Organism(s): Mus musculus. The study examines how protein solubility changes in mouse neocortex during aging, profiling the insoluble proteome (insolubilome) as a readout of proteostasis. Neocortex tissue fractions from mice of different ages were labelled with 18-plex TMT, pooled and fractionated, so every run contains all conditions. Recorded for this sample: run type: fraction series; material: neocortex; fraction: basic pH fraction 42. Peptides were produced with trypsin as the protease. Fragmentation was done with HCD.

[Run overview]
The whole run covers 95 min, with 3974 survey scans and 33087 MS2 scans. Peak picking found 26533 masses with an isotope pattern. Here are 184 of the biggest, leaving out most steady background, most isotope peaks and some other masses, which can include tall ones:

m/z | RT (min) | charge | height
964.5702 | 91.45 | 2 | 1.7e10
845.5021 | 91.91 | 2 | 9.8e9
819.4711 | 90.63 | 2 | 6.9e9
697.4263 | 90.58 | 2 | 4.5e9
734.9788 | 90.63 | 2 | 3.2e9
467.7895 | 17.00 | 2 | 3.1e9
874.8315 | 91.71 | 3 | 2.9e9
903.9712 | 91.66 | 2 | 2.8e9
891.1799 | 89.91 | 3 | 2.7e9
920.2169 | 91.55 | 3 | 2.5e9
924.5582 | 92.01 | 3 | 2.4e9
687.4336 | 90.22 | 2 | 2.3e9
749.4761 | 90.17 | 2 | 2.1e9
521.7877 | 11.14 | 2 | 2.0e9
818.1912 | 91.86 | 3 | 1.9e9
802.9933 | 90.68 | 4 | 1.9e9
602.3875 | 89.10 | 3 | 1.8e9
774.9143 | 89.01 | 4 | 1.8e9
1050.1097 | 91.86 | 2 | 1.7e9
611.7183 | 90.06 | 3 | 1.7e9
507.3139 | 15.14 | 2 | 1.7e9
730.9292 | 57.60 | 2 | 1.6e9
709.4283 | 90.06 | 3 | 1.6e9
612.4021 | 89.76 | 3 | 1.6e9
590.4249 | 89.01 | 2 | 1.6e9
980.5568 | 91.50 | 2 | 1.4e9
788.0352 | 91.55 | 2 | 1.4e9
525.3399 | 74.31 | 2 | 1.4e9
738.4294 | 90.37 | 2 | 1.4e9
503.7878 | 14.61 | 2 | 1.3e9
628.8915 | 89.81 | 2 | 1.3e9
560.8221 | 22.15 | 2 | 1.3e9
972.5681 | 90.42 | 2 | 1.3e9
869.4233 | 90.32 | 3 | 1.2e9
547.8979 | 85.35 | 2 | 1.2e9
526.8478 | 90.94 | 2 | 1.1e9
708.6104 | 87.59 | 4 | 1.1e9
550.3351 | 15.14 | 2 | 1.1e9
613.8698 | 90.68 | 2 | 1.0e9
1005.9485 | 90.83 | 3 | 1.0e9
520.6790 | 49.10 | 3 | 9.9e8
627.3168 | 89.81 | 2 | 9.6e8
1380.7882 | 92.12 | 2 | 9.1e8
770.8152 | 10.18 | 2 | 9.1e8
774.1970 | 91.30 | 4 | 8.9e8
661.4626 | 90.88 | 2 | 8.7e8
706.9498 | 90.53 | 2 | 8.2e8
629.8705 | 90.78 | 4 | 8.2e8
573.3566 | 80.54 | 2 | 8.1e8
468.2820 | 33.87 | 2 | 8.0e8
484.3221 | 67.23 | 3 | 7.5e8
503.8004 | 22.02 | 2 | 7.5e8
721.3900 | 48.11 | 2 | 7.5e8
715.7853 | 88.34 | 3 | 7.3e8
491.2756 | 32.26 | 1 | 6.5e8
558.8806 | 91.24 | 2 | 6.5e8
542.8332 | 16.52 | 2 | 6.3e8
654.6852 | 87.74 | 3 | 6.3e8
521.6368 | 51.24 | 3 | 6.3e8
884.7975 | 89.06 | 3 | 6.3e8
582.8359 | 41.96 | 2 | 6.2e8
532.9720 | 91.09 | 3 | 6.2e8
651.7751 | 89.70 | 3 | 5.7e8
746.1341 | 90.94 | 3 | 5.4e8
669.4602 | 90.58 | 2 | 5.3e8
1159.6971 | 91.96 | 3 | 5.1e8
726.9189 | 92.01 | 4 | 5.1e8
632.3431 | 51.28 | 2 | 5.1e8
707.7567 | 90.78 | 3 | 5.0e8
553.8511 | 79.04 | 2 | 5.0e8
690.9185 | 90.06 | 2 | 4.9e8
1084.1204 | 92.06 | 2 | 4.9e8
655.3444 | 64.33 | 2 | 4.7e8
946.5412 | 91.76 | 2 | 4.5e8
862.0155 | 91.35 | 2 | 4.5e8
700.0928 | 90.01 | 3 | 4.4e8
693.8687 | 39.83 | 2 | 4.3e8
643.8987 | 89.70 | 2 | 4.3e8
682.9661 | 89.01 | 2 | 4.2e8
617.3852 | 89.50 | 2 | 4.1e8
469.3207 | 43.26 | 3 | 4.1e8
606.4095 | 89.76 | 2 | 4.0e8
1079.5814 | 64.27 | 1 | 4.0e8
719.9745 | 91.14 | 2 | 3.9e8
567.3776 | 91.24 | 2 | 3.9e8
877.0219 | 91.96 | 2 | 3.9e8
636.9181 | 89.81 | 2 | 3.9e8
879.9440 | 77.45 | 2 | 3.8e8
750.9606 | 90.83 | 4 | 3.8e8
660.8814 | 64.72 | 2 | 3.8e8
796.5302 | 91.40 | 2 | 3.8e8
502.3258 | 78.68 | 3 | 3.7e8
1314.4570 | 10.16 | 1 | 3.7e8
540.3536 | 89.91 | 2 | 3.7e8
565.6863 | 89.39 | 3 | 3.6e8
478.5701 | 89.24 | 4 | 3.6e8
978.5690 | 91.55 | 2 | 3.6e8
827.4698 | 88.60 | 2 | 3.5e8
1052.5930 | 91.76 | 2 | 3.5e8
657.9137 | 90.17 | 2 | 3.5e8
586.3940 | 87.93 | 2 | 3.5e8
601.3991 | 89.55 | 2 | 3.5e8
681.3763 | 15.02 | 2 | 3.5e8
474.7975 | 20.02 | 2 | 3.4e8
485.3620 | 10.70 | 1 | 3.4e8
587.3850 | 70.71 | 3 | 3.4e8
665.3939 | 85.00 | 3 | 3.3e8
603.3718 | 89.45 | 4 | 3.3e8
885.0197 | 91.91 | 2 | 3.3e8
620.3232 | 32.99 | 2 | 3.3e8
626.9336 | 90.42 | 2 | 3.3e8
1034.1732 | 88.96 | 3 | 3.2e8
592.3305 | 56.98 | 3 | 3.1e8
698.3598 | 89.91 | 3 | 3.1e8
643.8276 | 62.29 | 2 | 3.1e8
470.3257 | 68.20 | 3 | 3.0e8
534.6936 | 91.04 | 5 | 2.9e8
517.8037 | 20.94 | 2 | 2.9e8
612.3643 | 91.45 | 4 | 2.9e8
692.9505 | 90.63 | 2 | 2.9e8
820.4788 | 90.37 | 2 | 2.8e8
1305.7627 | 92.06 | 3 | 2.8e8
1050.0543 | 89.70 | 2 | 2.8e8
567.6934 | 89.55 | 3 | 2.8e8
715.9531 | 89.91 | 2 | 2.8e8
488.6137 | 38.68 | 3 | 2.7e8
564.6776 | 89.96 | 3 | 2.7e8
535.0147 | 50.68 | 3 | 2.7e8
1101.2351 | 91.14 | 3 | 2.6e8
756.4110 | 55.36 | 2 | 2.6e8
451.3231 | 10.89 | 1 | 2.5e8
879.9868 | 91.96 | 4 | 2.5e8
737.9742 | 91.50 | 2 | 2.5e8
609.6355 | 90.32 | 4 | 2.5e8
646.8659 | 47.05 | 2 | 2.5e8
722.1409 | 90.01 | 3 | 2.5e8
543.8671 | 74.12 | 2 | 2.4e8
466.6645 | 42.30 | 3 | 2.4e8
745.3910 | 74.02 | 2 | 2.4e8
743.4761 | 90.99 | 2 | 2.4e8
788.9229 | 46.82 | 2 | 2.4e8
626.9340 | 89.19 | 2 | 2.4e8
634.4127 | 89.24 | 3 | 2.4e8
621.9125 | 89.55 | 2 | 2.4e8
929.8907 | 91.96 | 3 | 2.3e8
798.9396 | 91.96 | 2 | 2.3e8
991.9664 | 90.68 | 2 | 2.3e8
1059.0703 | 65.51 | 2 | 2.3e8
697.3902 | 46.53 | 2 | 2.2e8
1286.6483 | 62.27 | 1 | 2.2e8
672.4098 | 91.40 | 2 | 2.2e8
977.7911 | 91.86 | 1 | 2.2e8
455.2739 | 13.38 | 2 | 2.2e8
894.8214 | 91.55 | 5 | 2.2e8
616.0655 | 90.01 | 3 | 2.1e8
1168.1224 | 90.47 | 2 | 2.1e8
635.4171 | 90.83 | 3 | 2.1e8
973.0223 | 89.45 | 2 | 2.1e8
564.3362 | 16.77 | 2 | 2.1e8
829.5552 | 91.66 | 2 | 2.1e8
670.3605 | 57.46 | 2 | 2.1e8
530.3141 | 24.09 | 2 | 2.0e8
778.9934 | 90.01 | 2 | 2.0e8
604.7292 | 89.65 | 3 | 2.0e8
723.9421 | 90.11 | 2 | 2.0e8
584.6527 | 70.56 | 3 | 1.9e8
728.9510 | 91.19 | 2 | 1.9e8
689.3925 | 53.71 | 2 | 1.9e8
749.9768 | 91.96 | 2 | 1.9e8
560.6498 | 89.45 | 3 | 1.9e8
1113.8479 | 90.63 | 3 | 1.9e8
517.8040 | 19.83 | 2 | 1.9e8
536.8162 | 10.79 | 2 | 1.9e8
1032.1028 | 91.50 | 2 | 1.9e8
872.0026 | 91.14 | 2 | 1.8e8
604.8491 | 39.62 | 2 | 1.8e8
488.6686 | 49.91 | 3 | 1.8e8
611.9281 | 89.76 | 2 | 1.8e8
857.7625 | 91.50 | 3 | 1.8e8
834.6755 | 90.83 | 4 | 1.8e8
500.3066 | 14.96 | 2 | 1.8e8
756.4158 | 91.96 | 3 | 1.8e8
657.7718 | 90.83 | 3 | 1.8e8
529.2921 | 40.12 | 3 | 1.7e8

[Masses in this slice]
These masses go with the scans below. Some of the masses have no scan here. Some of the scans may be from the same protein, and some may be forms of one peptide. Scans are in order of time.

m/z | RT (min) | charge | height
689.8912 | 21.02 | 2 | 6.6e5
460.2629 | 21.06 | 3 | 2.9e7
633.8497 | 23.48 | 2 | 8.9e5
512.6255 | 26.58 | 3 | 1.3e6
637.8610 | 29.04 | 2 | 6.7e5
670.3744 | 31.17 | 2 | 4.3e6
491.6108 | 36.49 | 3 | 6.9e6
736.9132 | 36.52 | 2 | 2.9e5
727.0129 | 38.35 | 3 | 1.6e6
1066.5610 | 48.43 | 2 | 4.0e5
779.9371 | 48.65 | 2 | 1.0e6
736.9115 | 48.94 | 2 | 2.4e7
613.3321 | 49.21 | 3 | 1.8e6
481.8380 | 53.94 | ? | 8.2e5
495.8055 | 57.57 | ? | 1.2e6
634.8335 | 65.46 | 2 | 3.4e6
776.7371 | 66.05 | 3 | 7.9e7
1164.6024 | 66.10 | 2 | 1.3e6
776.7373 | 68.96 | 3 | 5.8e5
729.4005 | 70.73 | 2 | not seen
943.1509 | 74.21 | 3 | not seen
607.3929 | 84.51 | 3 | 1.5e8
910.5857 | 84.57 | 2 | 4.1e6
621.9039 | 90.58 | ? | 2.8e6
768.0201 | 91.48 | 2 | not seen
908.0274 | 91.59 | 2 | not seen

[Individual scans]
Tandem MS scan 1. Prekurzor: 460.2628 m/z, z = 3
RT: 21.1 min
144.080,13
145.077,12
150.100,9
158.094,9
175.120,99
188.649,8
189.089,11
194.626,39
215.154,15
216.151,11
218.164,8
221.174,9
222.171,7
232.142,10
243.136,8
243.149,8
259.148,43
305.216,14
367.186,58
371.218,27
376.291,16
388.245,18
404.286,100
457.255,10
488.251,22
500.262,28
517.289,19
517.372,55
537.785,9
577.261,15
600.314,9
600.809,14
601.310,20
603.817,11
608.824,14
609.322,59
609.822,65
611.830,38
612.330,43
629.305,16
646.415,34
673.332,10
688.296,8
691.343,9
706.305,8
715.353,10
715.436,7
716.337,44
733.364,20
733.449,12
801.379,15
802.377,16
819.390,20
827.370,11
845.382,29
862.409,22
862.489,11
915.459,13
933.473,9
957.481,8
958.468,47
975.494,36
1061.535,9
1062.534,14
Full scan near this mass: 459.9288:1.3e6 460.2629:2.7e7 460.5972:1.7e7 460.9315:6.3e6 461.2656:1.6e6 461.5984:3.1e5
Peak annotations:
ion	m/z
y1	175.12
y3	388.25
y3^2+	194.63
y4	517.29
y4^2+	259.15
y6	733.36
y6^2+	367.19
y7	862.41
y8	975.49
y8^2+	488.25
b1	404.29
b2	517.37
b3	646.42
b4	733.45
b5	862.49
y1-NH3	158.09
y3-NH3	371.22
y4-NH3	500.26
y5-NH3	629.31
y6-H2O	715.35
y6-NH3	716.34
y7-NH3	845.38
y8-H2O	957.48
y8-NH3	958.47
b4-H2O	715.44
a1	376.29
int(LE)	243.14
whole tag	305.22
Proposed peptide: [TMTpro]-VLESEEGRR, 99%

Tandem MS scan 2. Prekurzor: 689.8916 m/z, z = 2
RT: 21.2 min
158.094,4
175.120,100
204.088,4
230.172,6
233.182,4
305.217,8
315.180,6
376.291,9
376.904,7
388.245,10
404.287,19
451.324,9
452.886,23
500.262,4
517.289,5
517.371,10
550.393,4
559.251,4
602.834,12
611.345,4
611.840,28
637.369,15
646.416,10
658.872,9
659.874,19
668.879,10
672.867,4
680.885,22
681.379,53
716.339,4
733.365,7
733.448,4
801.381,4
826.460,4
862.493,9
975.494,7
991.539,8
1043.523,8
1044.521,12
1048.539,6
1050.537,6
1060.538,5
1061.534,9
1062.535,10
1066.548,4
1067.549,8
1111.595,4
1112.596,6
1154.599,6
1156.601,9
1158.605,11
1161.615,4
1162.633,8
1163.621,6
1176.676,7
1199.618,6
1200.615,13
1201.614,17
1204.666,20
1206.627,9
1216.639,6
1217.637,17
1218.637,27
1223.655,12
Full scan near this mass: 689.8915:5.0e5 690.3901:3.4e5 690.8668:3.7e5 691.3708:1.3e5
Same neutral mass as scan 1, at another charge and at about the same time. The peaks in common include scan 1's b3, b4, b5, y1, y3, y4, y6 and y8.
Peak annotations:
ion	m/z
y1	175.12
y3	388.25
y4	517.29
y6	733.37
y8	975.49
b1	404.29
b2	517.37
b3	646.42
b4	733.45
b5	862.49
b6	991.54
b8	1204.67
b8^2+	602.83
y1-NH3	158.09
y4-NH3	500.26
y6-NH3	716.34
a1	376.29
precursor-H2O^2+	680.89
precursor-NH3^2+	681.38
whole tag	305.22
Proposed peptide: [TMTpro]-VLESEEGRR, 99%

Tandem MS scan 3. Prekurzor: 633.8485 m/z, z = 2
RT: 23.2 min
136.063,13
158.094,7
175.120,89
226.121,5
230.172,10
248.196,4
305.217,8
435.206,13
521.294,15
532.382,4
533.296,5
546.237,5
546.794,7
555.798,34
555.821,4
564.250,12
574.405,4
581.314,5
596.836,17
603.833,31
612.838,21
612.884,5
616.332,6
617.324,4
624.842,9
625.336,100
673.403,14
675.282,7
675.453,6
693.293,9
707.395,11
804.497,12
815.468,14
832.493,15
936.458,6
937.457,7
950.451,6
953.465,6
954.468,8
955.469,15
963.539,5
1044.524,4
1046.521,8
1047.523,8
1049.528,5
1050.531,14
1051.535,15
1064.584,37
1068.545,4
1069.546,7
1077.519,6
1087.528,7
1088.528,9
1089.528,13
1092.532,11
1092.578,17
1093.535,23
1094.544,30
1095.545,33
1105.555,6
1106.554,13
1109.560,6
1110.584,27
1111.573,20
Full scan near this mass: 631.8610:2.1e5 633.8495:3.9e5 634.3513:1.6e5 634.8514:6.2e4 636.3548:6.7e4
Peak annotations:
ion	m/z
y1	175.12
y3	435.21
y4	564.25
y5	693.29
b2	574.41
b4	832.49
b5	963.54
b6	1092.58
b6^2+	546.79
y1-NH3	158.09
y4-H2O	546.24
y5-H2O	675.28
b4-NH3	815.47
a3	675.45
a4	804.50
a6	1064.58
precursor-H2O^2+	624.84
precursor-NH3^2+	625.34
whole tag	305.22
Proposed peptide: [TMTpro]-LREEMER, 99%

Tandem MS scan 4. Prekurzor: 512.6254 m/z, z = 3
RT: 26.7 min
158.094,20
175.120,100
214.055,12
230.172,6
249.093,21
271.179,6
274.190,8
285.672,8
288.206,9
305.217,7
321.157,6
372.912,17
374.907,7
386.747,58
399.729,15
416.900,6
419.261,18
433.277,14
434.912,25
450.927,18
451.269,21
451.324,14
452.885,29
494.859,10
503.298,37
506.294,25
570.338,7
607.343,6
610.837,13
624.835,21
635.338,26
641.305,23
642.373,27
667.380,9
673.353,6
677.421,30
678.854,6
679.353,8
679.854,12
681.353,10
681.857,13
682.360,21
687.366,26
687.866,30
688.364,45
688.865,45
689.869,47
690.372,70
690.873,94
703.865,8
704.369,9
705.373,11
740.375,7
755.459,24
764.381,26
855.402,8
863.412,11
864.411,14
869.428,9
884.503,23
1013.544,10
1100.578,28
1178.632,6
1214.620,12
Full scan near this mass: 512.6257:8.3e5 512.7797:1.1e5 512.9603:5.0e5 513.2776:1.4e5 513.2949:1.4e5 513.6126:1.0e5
Peak annotations:
ion	m/z
y1	175.12
y2	288.21
y4	503.30
y6^2+	386.75
y7^2+	451.27
b1	419.26
b2	506.29
b3	635.34
b4	764.38
b8^2+	624.84
y1-NH3	158.09
y2-NH3	271.18
y5-NH3	642.37
y6-NH3	755.46
y7-NH3	884.50
y8-NH3	1013.54
y9-NH3	1100.58
a3	607.34
whole tag	305.22
Proposed peptide: [TMTpro]-NSEELRSQIR, 99%

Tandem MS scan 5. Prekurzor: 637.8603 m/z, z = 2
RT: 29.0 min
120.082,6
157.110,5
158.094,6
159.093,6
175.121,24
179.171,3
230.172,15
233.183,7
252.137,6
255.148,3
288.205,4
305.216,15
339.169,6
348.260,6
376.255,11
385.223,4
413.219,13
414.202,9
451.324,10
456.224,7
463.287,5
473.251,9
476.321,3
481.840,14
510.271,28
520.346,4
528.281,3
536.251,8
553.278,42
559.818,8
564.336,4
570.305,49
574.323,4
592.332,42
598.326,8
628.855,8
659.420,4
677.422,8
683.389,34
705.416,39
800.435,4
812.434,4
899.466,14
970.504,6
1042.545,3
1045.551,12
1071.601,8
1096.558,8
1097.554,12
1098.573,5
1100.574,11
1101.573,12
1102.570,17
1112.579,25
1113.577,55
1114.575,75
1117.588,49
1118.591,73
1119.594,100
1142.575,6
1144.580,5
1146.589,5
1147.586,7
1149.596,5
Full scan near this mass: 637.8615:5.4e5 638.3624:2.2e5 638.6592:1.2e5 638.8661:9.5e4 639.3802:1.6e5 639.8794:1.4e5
Peak annotations:
ion	m/z
y1	175.12
y5	473.25
y6	570.31
y7	683.39
y8	812.43
y9	899.47
b1	376.26
b2	463.29
b3	592.33
b4	705.42
y1-H2O	157.11
y1-NH3	158.09
y5-NH3	456.22
y6-NH3	553.28
b3-H2O	574.32
a1	348.26
a3	564.34
a4	677.42
precursor-H2O^2+	628.86
int(PPG)	252.14
int(PPGS)	339.17
whole tag	305.22
Proposed peptide: [TMTpro]-ASELPPGSGR, 99%

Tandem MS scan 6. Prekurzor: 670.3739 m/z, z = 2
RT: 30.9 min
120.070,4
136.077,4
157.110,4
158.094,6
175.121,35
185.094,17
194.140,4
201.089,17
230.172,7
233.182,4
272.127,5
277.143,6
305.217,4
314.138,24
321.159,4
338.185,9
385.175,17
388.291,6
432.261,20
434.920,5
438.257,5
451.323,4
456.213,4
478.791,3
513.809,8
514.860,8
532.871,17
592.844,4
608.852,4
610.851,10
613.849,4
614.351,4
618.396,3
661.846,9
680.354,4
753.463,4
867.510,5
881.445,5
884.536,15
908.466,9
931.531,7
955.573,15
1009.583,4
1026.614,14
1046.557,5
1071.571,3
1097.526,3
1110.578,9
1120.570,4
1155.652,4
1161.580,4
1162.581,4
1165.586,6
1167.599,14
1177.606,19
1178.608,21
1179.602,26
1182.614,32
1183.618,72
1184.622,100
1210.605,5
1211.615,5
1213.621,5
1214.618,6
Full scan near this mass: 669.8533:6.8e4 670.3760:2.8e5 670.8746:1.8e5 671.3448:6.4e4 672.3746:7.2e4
Peak annotations:
ion	m/z
y1	175.12
y2	338.19
y5	884.54
y6	955.57
y7	1026.61
y7^2+	513.81
y8	1155.65
y9^2+	613.85
b2	185.09
b3	314.14
b4	385.18
b5	456.21
y1-H2O	157.11
y1-NH3	158.09
y2-NH3	321.16
y3-NH3	753.46
y5-NH3	867.51
y7-NH3	1009.58
int(AEA)	272.13
int(AGGK[TMTpro])	618.40
immonium Y	136.08
whole tag	305.22
y9^2+ M+1	614.35
Proposed peptide: [Acetyl]-AAEAAGGK[TMTpro]YR, 99%

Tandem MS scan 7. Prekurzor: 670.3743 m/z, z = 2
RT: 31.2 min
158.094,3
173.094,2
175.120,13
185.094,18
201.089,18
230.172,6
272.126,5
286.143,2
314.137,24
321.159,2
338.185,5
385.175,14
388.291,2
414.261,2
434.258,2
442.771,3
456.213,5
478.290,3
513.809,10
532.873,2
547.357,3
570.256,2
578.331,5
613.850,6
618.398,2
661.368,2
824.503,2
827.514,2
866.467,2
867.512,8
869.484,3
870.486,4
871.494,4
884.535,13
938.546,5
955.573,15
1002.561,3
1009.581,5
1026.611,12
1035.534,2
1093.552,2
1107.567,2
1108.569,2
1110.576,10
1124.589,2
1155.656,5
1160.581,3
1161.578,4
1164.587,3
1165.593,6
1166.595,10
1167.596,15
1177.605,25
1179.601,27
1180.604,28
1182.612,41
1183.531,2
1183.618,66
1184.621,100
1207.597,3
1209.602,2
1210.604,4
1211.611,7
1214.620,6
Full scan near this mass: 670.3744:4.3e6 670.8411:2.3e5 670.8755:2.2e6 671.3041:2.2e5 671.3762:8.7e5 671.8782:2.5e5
Same precursor as scan 6 and at about the same time. Shared peaks include that scan's y1, y2, y5, y6, y7, y7^2+, y8 and y9^2+.
Peak annotations:
ion	m/z
y1	175.12
y2	338.19
y4	827.51
y5	884.54
y5^2+	442.77
y6	955.57
y6^2+	478.29
y7	1026.61
y7^2+	513.81
y8	1155.66
y8^2+	578.33
y9^2+	613.85
b2	185.09
b3	314.14
b4	385.18
b5	456.21
b7	570.26
b8	1002.56
y1-NH3	158.09
y2-NH3	321.16
y5-NH3	867.51
y5-NH3^2+	434.26
y6-NH3	938.55
y7-NH3	1009.58
a3	286.14
precursor-H2O^2+	661.37
int(AEA)	272.13
int(GGK[TMTpro])	547.36
int(AGGK[TMTpro])	618.40
Proposed peptide: [Acetyl]-AAEAAGGK[TMTpro]YR, 99%

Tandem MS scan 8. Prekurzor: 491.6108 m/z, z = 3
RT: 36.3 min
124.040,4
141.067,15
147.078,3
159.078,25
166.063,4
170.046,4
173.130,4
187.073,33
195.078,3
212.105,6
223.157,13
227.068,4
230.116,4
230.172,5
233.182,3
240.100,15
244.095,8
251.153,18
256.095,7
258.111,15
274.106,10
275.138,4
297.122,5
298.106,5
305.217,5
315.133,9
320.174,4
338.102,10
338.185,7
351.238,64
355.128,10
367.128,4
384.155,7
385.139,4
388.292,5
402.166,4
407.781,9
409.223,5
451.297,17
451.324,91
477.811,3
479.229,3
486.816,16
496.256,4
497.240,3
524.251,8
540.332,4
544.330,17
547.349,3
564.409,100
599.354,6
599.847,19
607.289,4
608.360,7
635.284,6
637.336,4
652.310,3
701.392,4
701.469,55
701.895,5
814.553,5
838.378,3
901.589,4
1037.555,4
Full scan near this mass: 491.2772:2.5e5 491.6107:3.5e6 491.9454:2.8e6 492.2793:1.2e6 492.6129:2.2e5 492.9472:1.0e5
Peak annotations:
ion	m/z
y1	451.32
y2	564.41
y3	701.47
y3^2+	351.24
y7^2+	544.33
y8^2+	608.36
b2	258.11
y8-H2O^2+	599.35
y8-NH3^2+	599.85
b2-H2O	240.10
a2	230.12
int(SA-H2O)	141.07
int(SA)	159.08
int(HL-CO)	223.16
int(HL)	251.15
whole tag	305.22
Proposed peptide: [Acetyl]-TNQESAVHLK[TMTpro], 99%

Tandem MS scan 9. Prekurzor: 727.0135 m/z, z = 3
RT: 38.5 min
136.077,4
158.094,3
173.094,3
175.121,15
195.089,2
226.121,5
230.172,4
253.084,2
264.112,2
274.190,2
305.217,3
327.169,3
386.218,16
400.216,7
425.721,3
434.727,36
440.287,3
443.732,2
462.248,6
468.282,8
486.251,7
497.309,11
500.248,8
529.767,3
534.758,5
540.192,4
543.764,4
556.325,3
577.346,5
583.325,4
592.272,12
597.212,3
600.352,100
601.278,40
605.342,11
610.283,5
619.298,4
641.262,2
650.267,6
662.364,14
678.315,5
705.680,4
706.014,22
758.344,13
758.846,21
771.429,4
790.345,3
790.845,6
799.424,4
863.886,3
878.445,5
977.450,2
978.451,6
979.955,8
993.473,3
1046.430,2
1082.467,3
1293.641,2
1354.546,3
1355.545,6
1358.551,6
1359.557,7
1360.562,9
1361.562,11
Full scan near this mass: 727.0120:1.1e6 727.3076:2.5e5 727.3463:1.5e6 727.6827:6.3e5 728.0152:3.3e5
Peak annotations:
ion	m/z
y1	175.12
y2	274.19
y5	600.35
y7	878.45
y8	993.47
b10^2+	790.35
y1-NH3	158.09
y5-NH3	583.33
precursor-CH4SO^3+	705.68
int(PQT)	327.17
immonium Y	136.08
whole tag	305.22
Proposed peptide: [TMTpro]-M[Oxidation]YGRDNEDYDPQTVR, 90%

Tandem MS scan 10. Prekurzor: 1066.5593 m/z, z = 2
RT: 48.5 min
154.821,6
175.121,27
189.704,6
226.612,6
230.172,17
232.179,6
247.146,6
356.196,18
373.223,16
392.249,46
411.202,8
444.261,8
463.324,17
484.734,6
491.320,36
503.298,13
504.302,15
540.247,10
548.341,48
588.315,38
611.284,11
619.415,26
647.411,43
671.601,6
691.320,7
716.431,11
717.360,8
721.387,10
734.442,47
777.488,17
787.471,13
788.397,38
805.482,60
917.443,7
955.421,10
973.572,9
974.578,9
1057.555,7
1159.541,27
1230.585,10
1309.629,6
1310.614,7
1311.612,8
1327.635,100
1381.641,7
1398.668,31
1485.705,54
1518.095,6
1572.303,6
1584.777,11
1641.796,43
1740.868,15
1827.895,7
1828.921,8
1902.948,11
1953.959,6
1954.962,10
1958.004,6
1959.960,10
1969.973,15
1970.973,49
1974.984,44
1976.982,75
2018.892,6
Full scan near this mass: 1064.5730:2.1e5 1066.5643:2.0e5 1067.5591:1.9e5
Peak annotations:
ion	m/z
y1	175.12
y3	373.22
y4	444.26
y6	588.32
y7	717.36
y8	788.40
y9	917.44
y12	1159.54
y13	1230.59
y14	1327.64
y15	1398.67
y16	1485.71
y17	1584.78
y18	1641.80
y19	1740.87
b1	392.25
b2	491.32
b3	548.34
b4	647.41
b5	734.44
b6	805.48
b8	973.57
b19	1958.00
y3-NH3	356.20
y14-H2O	1309.63
y14-NH3	1310.61
y15-NH3	1381.64
y15-NH3^2+	691.32
b5-H2O	716.43
b6-H2O	787.47
a2	463.32
a4	619.42
a6	777.49
precursor-H2O^2+	1057.56
int(PAGGQ)	411.20
int(PAGGQE)	540.25
b8 M+1	974.58
y14-NH3 M+1	1311.61
Proposed peptide: [TMTpro]-SVGVSAPAGGQEAEGSAPTR, 99%

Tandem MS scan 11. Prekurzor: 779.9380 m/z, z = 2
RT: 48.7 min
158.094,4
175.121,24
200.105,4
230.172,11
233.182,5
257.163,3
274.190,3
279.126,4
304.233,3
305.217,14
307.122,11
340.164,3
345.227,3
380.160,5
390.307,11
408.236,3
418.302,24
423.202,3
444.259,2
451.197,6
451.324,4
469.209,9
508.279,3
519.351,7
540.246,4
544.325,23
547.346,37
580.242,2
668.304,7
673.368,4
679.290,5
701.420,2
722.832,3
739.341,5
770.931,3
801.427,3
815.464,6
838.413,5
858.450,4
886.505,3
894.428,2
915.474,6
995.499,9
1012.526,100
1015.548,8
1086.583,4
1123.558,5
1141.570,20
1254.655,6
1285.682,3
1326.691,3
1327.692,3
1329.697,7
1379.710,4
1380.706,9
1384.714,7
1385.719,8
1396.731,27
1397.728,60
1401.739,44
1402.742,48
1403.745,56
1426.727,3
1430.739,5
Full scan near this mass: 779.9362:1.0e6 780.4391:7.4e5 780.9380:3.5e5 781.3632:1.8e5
Peak annotations:
ion	m/z
y1	175.12
y2	274.19
y3	345.23
y5	544.33
y6	673.37
y8	801.43
y9	858.45
y10	915.47
y11	1012.53
y12	1141.57
b1	418.30
b2	547.35
b4	701.42
b6	815.46
b7	886.51
b8	1015.55
b9	1086.58
b11	1285.68
y1-NH3	158.09
y2-NH3	257.16
y11-NH3	995.50
y12-H2O	1123.56
a1	390.31
a2	519.35
precursor-H2O^2+	770.93
int(AQ)	200.11
int(PGGGA)	340.16
int(PGGGAE)	469.21
whole tag	305.22
Proposed peptide: [TMTpro]-LEPGGGAEAQAVR, 99%

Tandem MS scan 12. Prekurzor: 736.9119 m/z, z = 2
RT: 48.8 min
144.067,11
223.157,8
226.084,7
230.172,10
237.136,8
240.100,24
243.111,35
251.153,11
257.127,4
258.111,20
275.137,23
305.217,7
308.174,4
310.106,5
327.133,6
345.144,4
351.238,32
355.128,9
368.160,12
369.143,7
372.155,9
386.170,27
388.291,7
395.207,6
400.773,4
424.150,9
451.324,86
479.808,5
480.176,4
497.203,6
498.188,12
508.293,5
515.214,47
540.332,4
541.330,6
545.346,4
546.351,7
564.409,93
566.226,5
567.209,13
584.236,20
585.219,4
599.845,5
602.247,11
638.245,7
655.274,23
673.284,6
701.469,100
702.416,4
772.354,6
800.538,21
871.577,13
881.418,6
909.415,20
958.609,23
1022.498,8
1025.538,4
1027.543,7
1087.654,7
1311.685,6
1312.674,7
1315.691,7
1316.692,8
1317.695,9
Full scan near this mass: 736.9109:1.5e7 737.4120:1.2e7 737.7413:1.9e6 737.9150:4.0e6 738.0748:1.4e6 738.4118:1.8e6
The same neutral mass as scan 8, in a different charge state, but 12 min later. Shared peaks include that scan's b2, y1, y2 and y3.
Peak annotations:
ion	m/z
y1	451.32
y2	564.41
y3	701.47
y4	800.54
y5	871.58
y6	958.61
y6^2+	479.81
y7	1087.65
b1	144.07
b2	258.11
b3	386.17
b4	515.21
b5	602.25
b6	673.28
b7	772.35
b8	909.42
b9	1022.50
y8-NH3^2+	599.85
b2-H2O	240.10
b3-H2O	368.16
b3-NH3	369.14
b4-H2O	497.20
b4-NH3	498.19
b5-H2O	584.24
b5-NH3	585.22
b6-H2O	655.27
a8	881.42
int(HL-CO)	223.16
int(VH)	237.14
int(NQ)	243.11
int(HL)	251.15
int(AVH)	308.17
int(QES-H2O)	327.13
int(QES)	345.14
int(NQE)	372.16
int(SAVH)	395.21
whole tag	305.22
Proposed peptide: [Acetyl]-TNQESAVHLK[TMTpro], 99%

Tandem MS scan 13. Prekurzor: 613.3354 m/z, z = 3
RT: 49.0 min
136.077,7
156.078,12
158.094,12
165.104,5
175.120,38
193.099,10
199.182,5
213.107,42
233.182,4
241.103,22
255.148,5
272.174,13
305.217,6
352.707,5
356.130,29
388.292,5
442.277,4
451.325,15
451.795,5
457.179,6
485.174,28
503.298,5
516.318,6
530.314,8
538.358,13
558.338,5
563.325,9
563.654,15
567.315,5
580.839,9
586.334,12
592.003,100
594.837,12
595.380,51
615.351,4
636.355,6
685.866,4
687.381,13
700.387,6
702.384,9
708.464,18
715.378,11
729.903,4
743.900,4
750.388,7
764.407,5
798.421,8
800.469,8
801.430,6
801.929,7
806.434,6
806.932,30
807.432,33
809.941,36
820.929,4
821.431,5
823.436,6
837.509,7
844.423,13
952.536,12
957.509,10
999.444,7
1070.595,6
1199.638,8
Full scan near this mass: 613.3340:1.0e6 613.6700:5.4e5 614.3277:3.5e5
Peak annotations:
ion	m/z
y1	175.12
y4	503.30
b3^2+	352.71
b6^2+	530.31
b7^2+	594.84
y1-NH3	158.09
y5-CH4SO	586.33
y6-CH4SO	715.38
y7-CH4SO	844.42
y8-CH4SO	957.51
y9-CH4SO	1070.60
y10-CH4SO	1199.64
b2-NH3	558.34
b3-NH3	687.38
b4-NH3	800.47
b11-H2O^2+	823.44
precursor-CH4SO^3+	592.00
whole tag	305.22
Proposed peptide: [TMTpro]-NRELLEEM[Oxidation]QSLR, 90%

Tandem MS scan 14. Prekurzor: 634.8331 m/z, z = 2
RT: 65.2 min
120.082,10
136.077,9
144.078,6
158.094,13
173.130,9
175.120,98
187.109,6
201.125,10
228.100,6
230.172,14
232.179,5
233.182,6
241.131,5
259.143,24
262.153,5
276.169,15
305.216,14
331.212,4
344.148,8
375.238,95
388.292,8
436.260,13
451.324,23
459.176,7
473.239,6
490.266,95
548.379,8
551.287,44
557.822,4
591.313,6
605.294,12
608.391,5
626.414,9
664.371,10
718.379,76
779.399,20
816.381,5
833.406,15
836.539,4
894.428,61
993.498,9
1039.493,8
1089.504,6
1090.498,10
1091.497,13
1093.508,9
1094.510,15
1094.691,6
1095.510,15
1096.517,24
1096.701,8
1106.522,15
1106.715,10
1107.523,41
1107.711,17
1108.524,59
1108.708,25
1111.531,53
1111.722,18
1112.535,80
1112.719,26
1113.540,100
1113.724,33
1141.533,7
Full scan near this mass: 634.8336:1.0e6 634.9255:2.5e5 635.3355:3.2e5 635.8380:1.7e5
Peak annotations:
ion	m/z
y1	175.12
y2	276.17
y3	375.24
y4	490.27
y5	605.29
y6	718.38
y7	833.41
b1	436.26
b2	551.29
b3	664.37
b4	779.40
b5	894.43
b6	993.50
y1-NH3	158.09
y2-NH3	259.14
y4-NH3	473.24
y7-NH3	816.38
int(VT-CO)	173.13
int(VT)	201.13
int(DID)	344.15
int(DIDD)	459.18
whole tag	305.22
Proposed peptide: [TMTpro]-MDIDDVTR, 99%

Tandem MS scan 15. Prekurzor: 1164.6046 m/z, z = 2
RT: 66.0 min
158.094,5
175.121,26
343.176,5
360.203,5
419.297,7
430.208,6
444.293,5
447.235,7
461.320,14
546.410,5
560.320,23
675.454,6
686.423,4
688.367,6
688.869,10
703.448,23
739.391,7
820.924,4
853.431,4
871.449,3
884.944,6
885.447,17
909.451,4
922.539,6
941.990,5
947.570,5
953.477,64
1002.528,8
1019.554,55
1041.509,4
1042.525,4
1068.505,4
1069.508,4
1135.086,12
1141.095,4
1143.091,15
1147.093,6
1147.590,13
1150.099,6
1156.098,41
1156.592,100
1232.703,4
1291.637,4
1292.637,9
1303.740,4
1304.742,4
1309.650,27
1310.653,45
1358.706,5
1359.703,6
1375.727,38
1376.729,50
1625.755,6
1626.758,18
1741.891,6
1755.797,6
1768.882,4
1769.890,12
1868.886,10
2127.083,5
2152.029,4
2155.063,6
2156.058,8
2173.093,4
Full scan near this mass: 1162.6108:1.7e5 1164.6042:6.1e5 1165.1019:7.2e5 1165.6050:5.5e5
Peak annotations:
ion	m/z
y1	175.12
y4	360.20
y5	447.24
y6	560.32
y9	953.48
y10	1068.51
y12	1309.65
y16	1625.76
b1	461.32
b3	703.45
b7	1019.55
b10	1375.73
b10^2+	688.37
b13	1768.88
b13^2+	884.94
y1-NH3	158.09
y4-NH3	343.18
y5-NH3	430.21
y12-H2O	1291.64
b3-NH3	686.42
b7-NH3	1002.53
b10-NH3	1358.71
a2	546.41
a3	675.45
precursor-NH3^2+	1156.10
b10^2+ M+1	688.87
y10 M+1	1069.51
precursor-NH3^2+ M+1	1156.59
b10-NH3 M+1	1359.70
b10 M+1	1376.73
Proposed peptide: [TMTpro]-RIEGSGDQIDTYELSGGAR, 99%

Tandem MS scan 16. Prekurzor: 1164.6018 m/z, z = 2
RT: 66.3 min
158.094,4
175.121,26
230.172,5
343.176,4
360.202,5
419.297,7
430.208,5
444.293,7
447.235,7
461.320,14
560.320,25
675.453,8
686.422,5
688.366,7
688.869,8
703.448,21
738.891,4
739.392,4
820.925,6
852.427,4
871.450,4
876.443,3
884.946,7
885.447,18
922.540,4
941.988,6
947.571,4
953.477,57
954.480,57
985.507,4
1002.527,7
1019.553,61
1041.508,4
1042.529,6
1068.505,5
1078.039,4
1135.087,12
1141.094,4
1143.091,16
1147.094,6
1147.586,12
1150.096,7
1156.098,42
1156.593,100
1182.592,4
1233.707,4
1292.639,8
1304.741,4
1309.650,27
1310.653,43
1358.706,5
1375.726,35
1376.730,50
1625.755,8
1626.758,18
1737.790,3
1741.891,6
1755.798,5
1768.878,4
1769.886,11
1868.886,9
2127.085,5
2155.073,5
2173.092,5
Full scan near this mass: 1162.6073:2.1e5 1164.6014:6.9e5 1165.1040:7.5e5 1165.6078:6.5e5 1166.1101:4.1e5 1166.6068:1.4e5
The same precursor as scan 15 and at about the same time. Shared peaks include scan 15's y1, y4, y5, y6, y9, y10, y12 and y16.
Peak annotations:
ion	m/z
y1	175.12
y4	360.20
y5	447.24
y6	560.32
y8	852.43
y9	953.48
y10	1068.51
y12	1309.65
y16	1625.76
b1	461.32
b3	703.45
b7	1019.55
b10	1375.73
b10^2+	688.37
b11^2+	738.89
b13	1768.88
b13^2+	884.95
y1-NH3	158.09
y4-NH3	343.18
y5-NH3	430.21
b3-NH3	686.42
b7-NH3	1002.53
b10-NH3	1358.71
a3	675.45
precursor-NH3^2+	1156.10
b10^2+ M+1	688.87
b11^2+ M+1	739.39
y9 M+1	954.48
precursor-NH3^2+ M+1	1156.59
y12 M+1	1310.65
b10 M+1	1376.73
Proposed peptide: [TMTpro]-RIEGSGDQIDTYELSGGAR, 99%

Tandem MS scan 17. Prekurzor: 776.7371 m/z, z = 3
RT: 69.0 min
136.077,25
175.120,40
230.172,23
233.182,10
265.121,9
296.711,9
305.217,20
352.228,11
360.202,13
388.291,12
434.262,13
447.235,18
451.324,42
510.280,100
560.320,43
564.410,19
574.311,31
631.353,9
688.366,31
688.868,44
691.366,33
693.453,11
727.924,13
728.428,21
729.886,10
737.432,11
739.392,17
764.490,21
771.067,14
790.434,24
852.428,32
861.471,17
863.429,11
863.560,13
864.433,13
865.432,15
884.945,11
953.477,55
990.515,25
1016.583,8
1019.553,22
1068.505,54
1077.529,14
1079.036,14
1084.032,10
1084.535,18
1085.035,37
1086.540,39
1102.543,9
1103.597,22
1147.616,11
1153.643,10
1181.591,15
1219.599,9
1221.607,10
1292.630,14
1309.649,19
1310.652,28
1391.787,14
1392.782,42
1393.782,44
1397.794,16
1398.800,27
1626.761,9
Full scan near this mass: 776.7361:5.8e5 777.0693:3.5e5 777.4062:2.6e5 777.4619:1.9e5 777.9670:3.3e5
The same neutral mass as scan 16, at another charge, but 3 min later. Recurring here: that scan's y1, y4, y5, y6, y8, y9, y10 and y12.
Peak annotations:
ion	m/z
y1	175.12
y4	360.20
y5	447.24
y6	560.32
y8	852.43
y9	953.48
y10	1068.51
y11	1181.59
y12	1309.65
b3^2+	352.23
b7	1019.55
b7^2+	510.28
b8	1147.62
b8^2+	574.31
b10^2+	688.37
b13^2+	884.95
y12-NH3	1292.63
b11-H2O^2+	729.89
precursor-NH3^3+	771.07
int(TY)	265.12
immonium Y	136.08
whole tag	305.22
b10^2+ M+1	688.87
y12 M+1	1310.65
Proposed peptide: [TMTpro]-RIEGSGDQIDTYELSGGAR, 99%

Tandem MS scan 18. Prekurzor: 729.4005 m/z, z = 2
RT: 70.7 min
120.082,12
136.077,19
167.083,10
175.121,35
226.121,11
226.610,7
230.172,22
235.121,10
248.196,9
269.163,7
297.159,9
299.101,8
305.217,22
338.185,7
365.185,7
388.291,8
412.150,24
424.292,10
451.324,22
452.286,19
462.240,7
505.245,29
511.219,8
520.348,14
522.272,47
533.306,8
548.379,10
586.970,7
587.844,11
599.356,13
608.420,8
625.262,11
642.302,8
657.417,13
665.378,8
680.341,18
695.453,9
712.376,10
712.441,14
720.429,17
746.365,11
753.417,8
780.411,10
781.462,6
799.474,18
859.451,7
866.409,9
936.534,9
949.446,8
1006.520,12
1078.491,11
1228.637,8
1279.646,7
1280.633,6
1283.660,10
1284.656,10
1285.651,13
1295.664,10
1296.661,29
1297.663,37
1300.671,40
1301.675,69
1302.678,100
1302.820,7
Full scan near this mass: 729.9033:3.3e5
Peak annotations:
ion	m/z
y1	175.12
y2	338.19
y4	522.27
y6	746.37
y7	859.45
y8	1006.52
b1	452.29
b2	599.36
b3	712.44
b4	799.47
b5	936.53
y4-NH3	505.25
y5-NH3	642.30
b4-H2O	781.46
a1	424.29
immonium F	120.08
immonium Y	136.08
whole tag	305.22
Proposed peptide: [TMTpro]-FFLSHPSYR, 99%

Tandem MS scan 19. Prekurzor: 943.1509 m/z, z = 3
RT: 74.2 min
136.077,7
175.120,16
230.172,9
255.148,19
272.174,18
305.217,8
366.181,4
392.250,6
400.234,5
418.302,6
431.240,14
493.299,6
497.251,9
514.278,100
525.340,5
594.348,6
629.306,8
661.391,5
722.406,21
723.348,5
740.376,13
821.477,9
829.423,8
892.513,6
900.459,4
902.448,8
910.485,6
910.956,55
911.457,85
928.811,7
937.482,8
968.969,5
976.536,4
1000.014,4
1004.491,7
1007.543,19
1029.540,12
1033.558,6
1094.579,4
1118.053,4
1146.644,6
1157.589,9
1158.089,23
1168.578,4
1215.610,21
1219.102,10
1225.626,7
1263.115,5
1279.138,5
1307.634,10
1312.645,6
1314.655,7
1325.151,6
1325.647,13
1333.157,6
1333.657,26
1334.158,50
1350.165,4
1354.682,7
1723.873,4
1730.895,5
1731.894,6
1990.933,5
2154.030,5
Peak annotations:
ion	m/z
y1	175.12
y2	272.17
y3	400.23
y4	514.28
y5	629.31
y7	829.42
y9	1029.54
y11	1215.61
y16^2+	910.96
b1	392.25
b2	493.30
b3	594.35
b4	722.41
b5	821.48
b6	892.51
b7	1007.54
b8	1094.58
b16^2+	1000.01
b19^2+	1157.59
y2-NH3	255.15
y4-NH3	497.25
y12-NH3	1354.68
y16-NH3^2+	902.45
precursor-NH3^3+	937.48
immonium Y	136.08
whole tag	305.22
y16^2+ M+1	911.46
b19^2+ M+1	1158.09
Proposed peptide: [TMTpro]-STTQVADSAYQRGESLTVDNQPR, 99%

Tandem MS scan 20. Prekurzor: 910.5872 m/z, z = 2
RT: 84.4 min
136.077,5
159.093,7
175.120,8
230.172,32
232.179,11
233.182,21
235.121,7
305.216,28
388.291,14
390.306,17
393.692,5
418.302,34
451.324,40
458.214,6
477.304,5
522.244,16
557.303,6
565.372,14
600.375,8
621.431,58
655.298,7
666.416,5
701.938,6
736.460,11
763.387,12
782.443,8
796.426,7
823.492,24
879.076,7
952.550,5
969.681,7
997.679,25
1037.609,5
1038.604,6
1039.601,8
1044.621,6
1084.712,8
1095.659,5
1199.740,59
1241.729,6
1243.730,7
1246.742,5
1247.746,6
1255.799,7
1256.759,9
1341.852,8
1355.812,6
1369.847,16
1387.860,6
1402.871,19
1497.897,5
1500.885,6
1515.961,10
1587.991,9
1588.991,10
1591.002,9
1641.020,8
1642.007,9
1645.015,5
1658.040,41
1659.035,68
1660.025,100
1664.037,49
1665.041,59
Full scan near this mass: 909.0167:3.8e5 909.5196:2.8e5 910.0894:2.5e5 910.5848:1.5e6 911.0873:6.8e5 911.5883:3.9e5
Peak annotations:
ion	m/z
y1	451.32
y3	621.43
y4	736.46
y5	823.49
y6	1255.80
y7	1402.87
y7^2+	701.94
b1	418.30
b2	565.37
b3	997.68
b4	1084.71
b5	1199.74
b5^2+	600.38
b6	1256.76
b7	1369.85
a1	390.31
a3	969.68
a7	1341.85
int(FK[TMTpro]SD)	782.44
whole tag	305.22
Proposed peptide: [TMTpro]-IFK[TMTpro]SDGLK[TMTpro], 99%

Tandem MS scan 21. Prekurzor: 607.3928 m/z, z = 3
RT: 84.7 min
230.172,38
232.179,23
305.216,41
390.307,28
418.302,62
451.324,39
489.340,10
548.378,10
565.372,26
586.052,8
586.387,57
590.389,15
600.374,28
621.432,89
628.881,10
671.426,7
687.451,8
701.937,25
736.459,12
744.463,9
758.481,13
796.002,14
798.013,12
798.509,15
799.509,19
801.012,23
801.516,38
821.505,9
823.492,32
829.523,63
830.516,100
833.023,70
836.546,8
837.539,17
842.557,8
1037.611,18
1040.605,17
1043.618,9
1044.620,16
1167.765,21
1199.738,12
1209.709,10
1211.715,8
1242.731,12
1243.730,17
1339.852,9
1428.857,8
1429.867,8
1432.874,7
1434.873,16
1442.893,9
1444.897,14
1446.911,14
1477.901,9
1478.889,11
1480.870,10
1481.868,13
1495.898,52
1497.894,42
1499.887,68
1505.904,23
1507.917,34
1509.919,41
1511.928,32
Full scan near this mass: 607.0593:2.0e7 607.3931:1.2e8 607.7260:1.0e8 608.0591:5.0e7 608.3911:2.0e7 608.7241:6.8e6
Same neutral mass as scan 20, in a different charge state and at about the same time. The peaks in common include scan 20's b2, b5, b5^2+, y1, y3, y4, y5 and y7^2+.
Peak annotations:
ion	m/z
y1	451.32
y3	621.43
y4	736.46
y5	823.49
y7^2+	701.94
b1	418.30
b2	565.37
b5	1199.74
b5^2+	600.37
b6^2+	628.88
a1	390.31
whole tag	305.22
Proposed peptide: [TMTpro]-IFK[TMTpro]SDGLK[TMTpro], 99%

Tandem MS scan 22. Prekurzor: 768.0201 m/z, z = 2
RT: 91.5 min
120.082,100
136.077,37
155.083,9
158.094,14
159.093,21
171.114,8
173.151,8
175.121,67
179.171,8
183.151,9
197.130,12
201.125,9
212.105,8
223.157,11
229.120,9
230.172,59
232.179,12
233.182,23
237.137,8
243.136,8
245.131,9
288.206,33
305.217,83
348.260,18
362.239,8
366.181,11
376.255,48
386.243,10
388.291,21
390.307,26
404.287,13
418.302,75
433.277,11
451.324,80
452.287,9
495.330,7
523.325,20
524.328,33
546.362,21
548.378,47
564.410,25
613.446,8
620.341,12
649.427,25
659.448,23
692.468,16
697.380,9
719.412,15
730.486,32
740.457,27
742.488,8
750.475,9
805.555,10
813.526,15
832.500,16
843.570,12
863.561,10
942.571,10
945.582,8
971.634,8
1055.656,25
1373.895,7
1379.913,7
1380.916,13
Peak annotations:
ion	m/z
y1	451.32
y2	564.41
y3	692.47
y4	805.56
b1	376.26
b2	433.28
b3	546.36
b4	659.45
b5	730.49
b6	843.57
b7	971.63
a1	348.26
whole tag	305.22
Proposed peptide: [TMTpro]-AGILAIQLK[TMTpro], 99%

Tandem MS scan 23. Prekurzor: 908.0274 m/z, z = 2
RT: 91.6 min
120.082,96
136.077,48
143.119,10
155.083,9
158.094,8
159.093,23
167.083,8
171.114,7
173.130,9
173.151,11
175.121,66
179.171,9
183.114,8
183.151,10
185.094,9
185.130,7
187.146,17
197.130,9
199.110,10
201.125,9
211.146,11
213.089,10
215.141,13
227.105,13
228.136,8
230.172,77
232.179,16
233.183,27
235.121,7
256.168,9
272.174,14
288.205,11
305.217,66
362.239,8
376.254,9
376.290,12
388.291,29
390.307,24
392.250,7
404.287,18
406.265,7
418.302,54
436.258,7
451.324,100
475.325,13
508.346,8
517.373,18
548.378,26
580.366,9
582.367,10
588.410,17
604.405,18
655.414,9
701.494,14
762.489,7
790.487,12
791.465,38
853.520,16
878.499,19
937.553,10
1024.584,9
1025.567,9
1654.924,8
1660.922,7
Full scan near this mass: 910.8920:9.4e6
Peak annotations:
ion	m/z
y1	451.32
y2	580.37
y4	791.47
y5	878.50
y6	1025.57
b1	418.30
b2	517.37
b3	604.41
b4	790.49
b5	937.55
b6	1024.58
a1	390.31
a4	762.49
immonium F	120.08
immonium W	159.09
whole tag	305.22
Proposed peptide: [TMTpro]-LVSWFSPNEK[TMTpro], 99%

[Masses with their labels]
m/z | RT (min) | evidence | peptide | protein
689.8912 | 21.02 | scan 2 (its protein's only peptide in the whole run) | [TMTpro]-VLESEEGRR | Smpd3 (rests on one peptide)
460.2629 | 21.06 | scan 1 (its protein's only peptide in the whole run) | [TMTpro]-VLESEEGRR | Smpd3 (rests on one peptide)
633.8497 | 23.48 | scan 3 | [TMTpro]-LREEMER | Dnm1 (or a close relative)
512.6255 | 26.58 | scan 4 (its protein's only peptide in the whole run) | [TMTpro]-NSEELRSQIR | Psmf1 (rests on one peptide)
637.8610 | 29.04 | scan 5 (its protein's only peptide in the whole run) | [TMTpro]-ASELPPGSGR | Flad1 (rests on one peptide)
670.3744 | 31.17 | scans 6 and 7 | [Acetyl]-AAEAAGGK[TMTpro]YR | Exoc4
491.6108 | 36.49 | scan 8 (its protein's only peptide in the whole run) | [Acetyl]-TNQESAVHLK[TMTpro] | Nt5c3a (rests on one peptide)
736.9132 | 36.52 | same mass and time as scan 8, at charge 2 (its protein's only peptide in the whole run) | [Acetyl]-TNQESAVHLK[TMTpro] | Nt5c3a (rests on one peptide)
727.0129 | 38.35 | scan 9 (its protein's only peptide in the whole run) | [TMTpro]-M[Oxidation]YGRDNEDYDPQTVR | Usp9x (rests on one peptide)
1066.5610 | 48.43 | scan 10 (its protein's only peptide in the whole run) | [TMTpro]-SVGVSAPAGGQEAEGSAPTR | Matk (rests on one peptide)
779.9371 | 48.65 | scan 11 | [TMTpro]-LEPGGGAEAQAVR | Flnc
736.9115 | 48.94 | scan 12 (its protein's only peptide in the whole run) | [Acetyl]-TNQESAVHLK[TMTpro] | Nt5c3a (rests on one peptide)
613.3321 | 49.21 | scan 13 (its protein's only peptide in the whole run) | [TMTpro]-NRELLEEM[Oxidation]QSLR | Cdc42bpb (rests on one peptide)
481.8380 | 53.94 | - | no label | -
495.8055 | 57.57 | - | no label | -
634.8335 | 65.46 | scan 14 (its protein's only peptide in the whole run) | [TMTpro]-MDIDDVTR | Abca7 (rests on one peptide)
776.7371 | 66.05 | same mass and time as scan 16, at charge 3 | [TMTpro]-RIEGSGDQIDTYELSGGAR | Dnm1
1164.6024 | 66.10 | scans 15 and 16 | [TMTpro]-RIEGSGDQIDTYELSGGAR | Dnm1
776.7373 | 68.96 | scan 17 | [TMTpro]-RIEGSGDQIDTYELSGGAR | Dnm1
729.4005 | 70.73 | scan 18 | [TMTpro]-FFLSHPSYR | Dnm1
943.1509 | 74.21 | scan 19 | [TMTpro]-STTQVADSAYQRGESLTVDNQPR | Exoc4
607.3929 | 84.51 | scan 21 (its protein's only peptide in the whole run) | [TMTpro]-IFK[TMTpro]SDGLK[TMTpro] | Slc25a4 (rests on one peptide)
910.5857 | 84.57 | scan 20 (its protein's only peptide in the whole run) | [TMTpro]-IFK[TMTpro]SDGLK[TMTpro] | Slc25a4 (rests on one peptide)
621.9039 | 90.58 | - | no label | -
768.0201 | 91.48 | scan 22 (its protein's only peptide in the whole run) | [TMTpro]-AGILAIQLK[TMTpro] | Trappc11 (rests on one peptide)
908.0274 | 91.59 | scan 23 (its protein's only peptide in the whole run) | [TMTpro]-LVSWFSPNEK[TMTpro] | Cd47 (or a close relative) (rests on one peptide)

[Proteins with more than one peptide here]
- Scans 3, 15, 16, 17 and 18: 3 peptides of Dynamin-1 (Dnm1, P39053). These scans cover residues 258-266, 343-361 and 452-458 of its 867 residues. 1 of the peptides could also come from a close relative.
- Scans 6, 7 and 19: 2 peptides of Exocyst complex component 4 (Exoc4, O35382). These scans cover residues 2-11 and 315-337 of its 975 residues.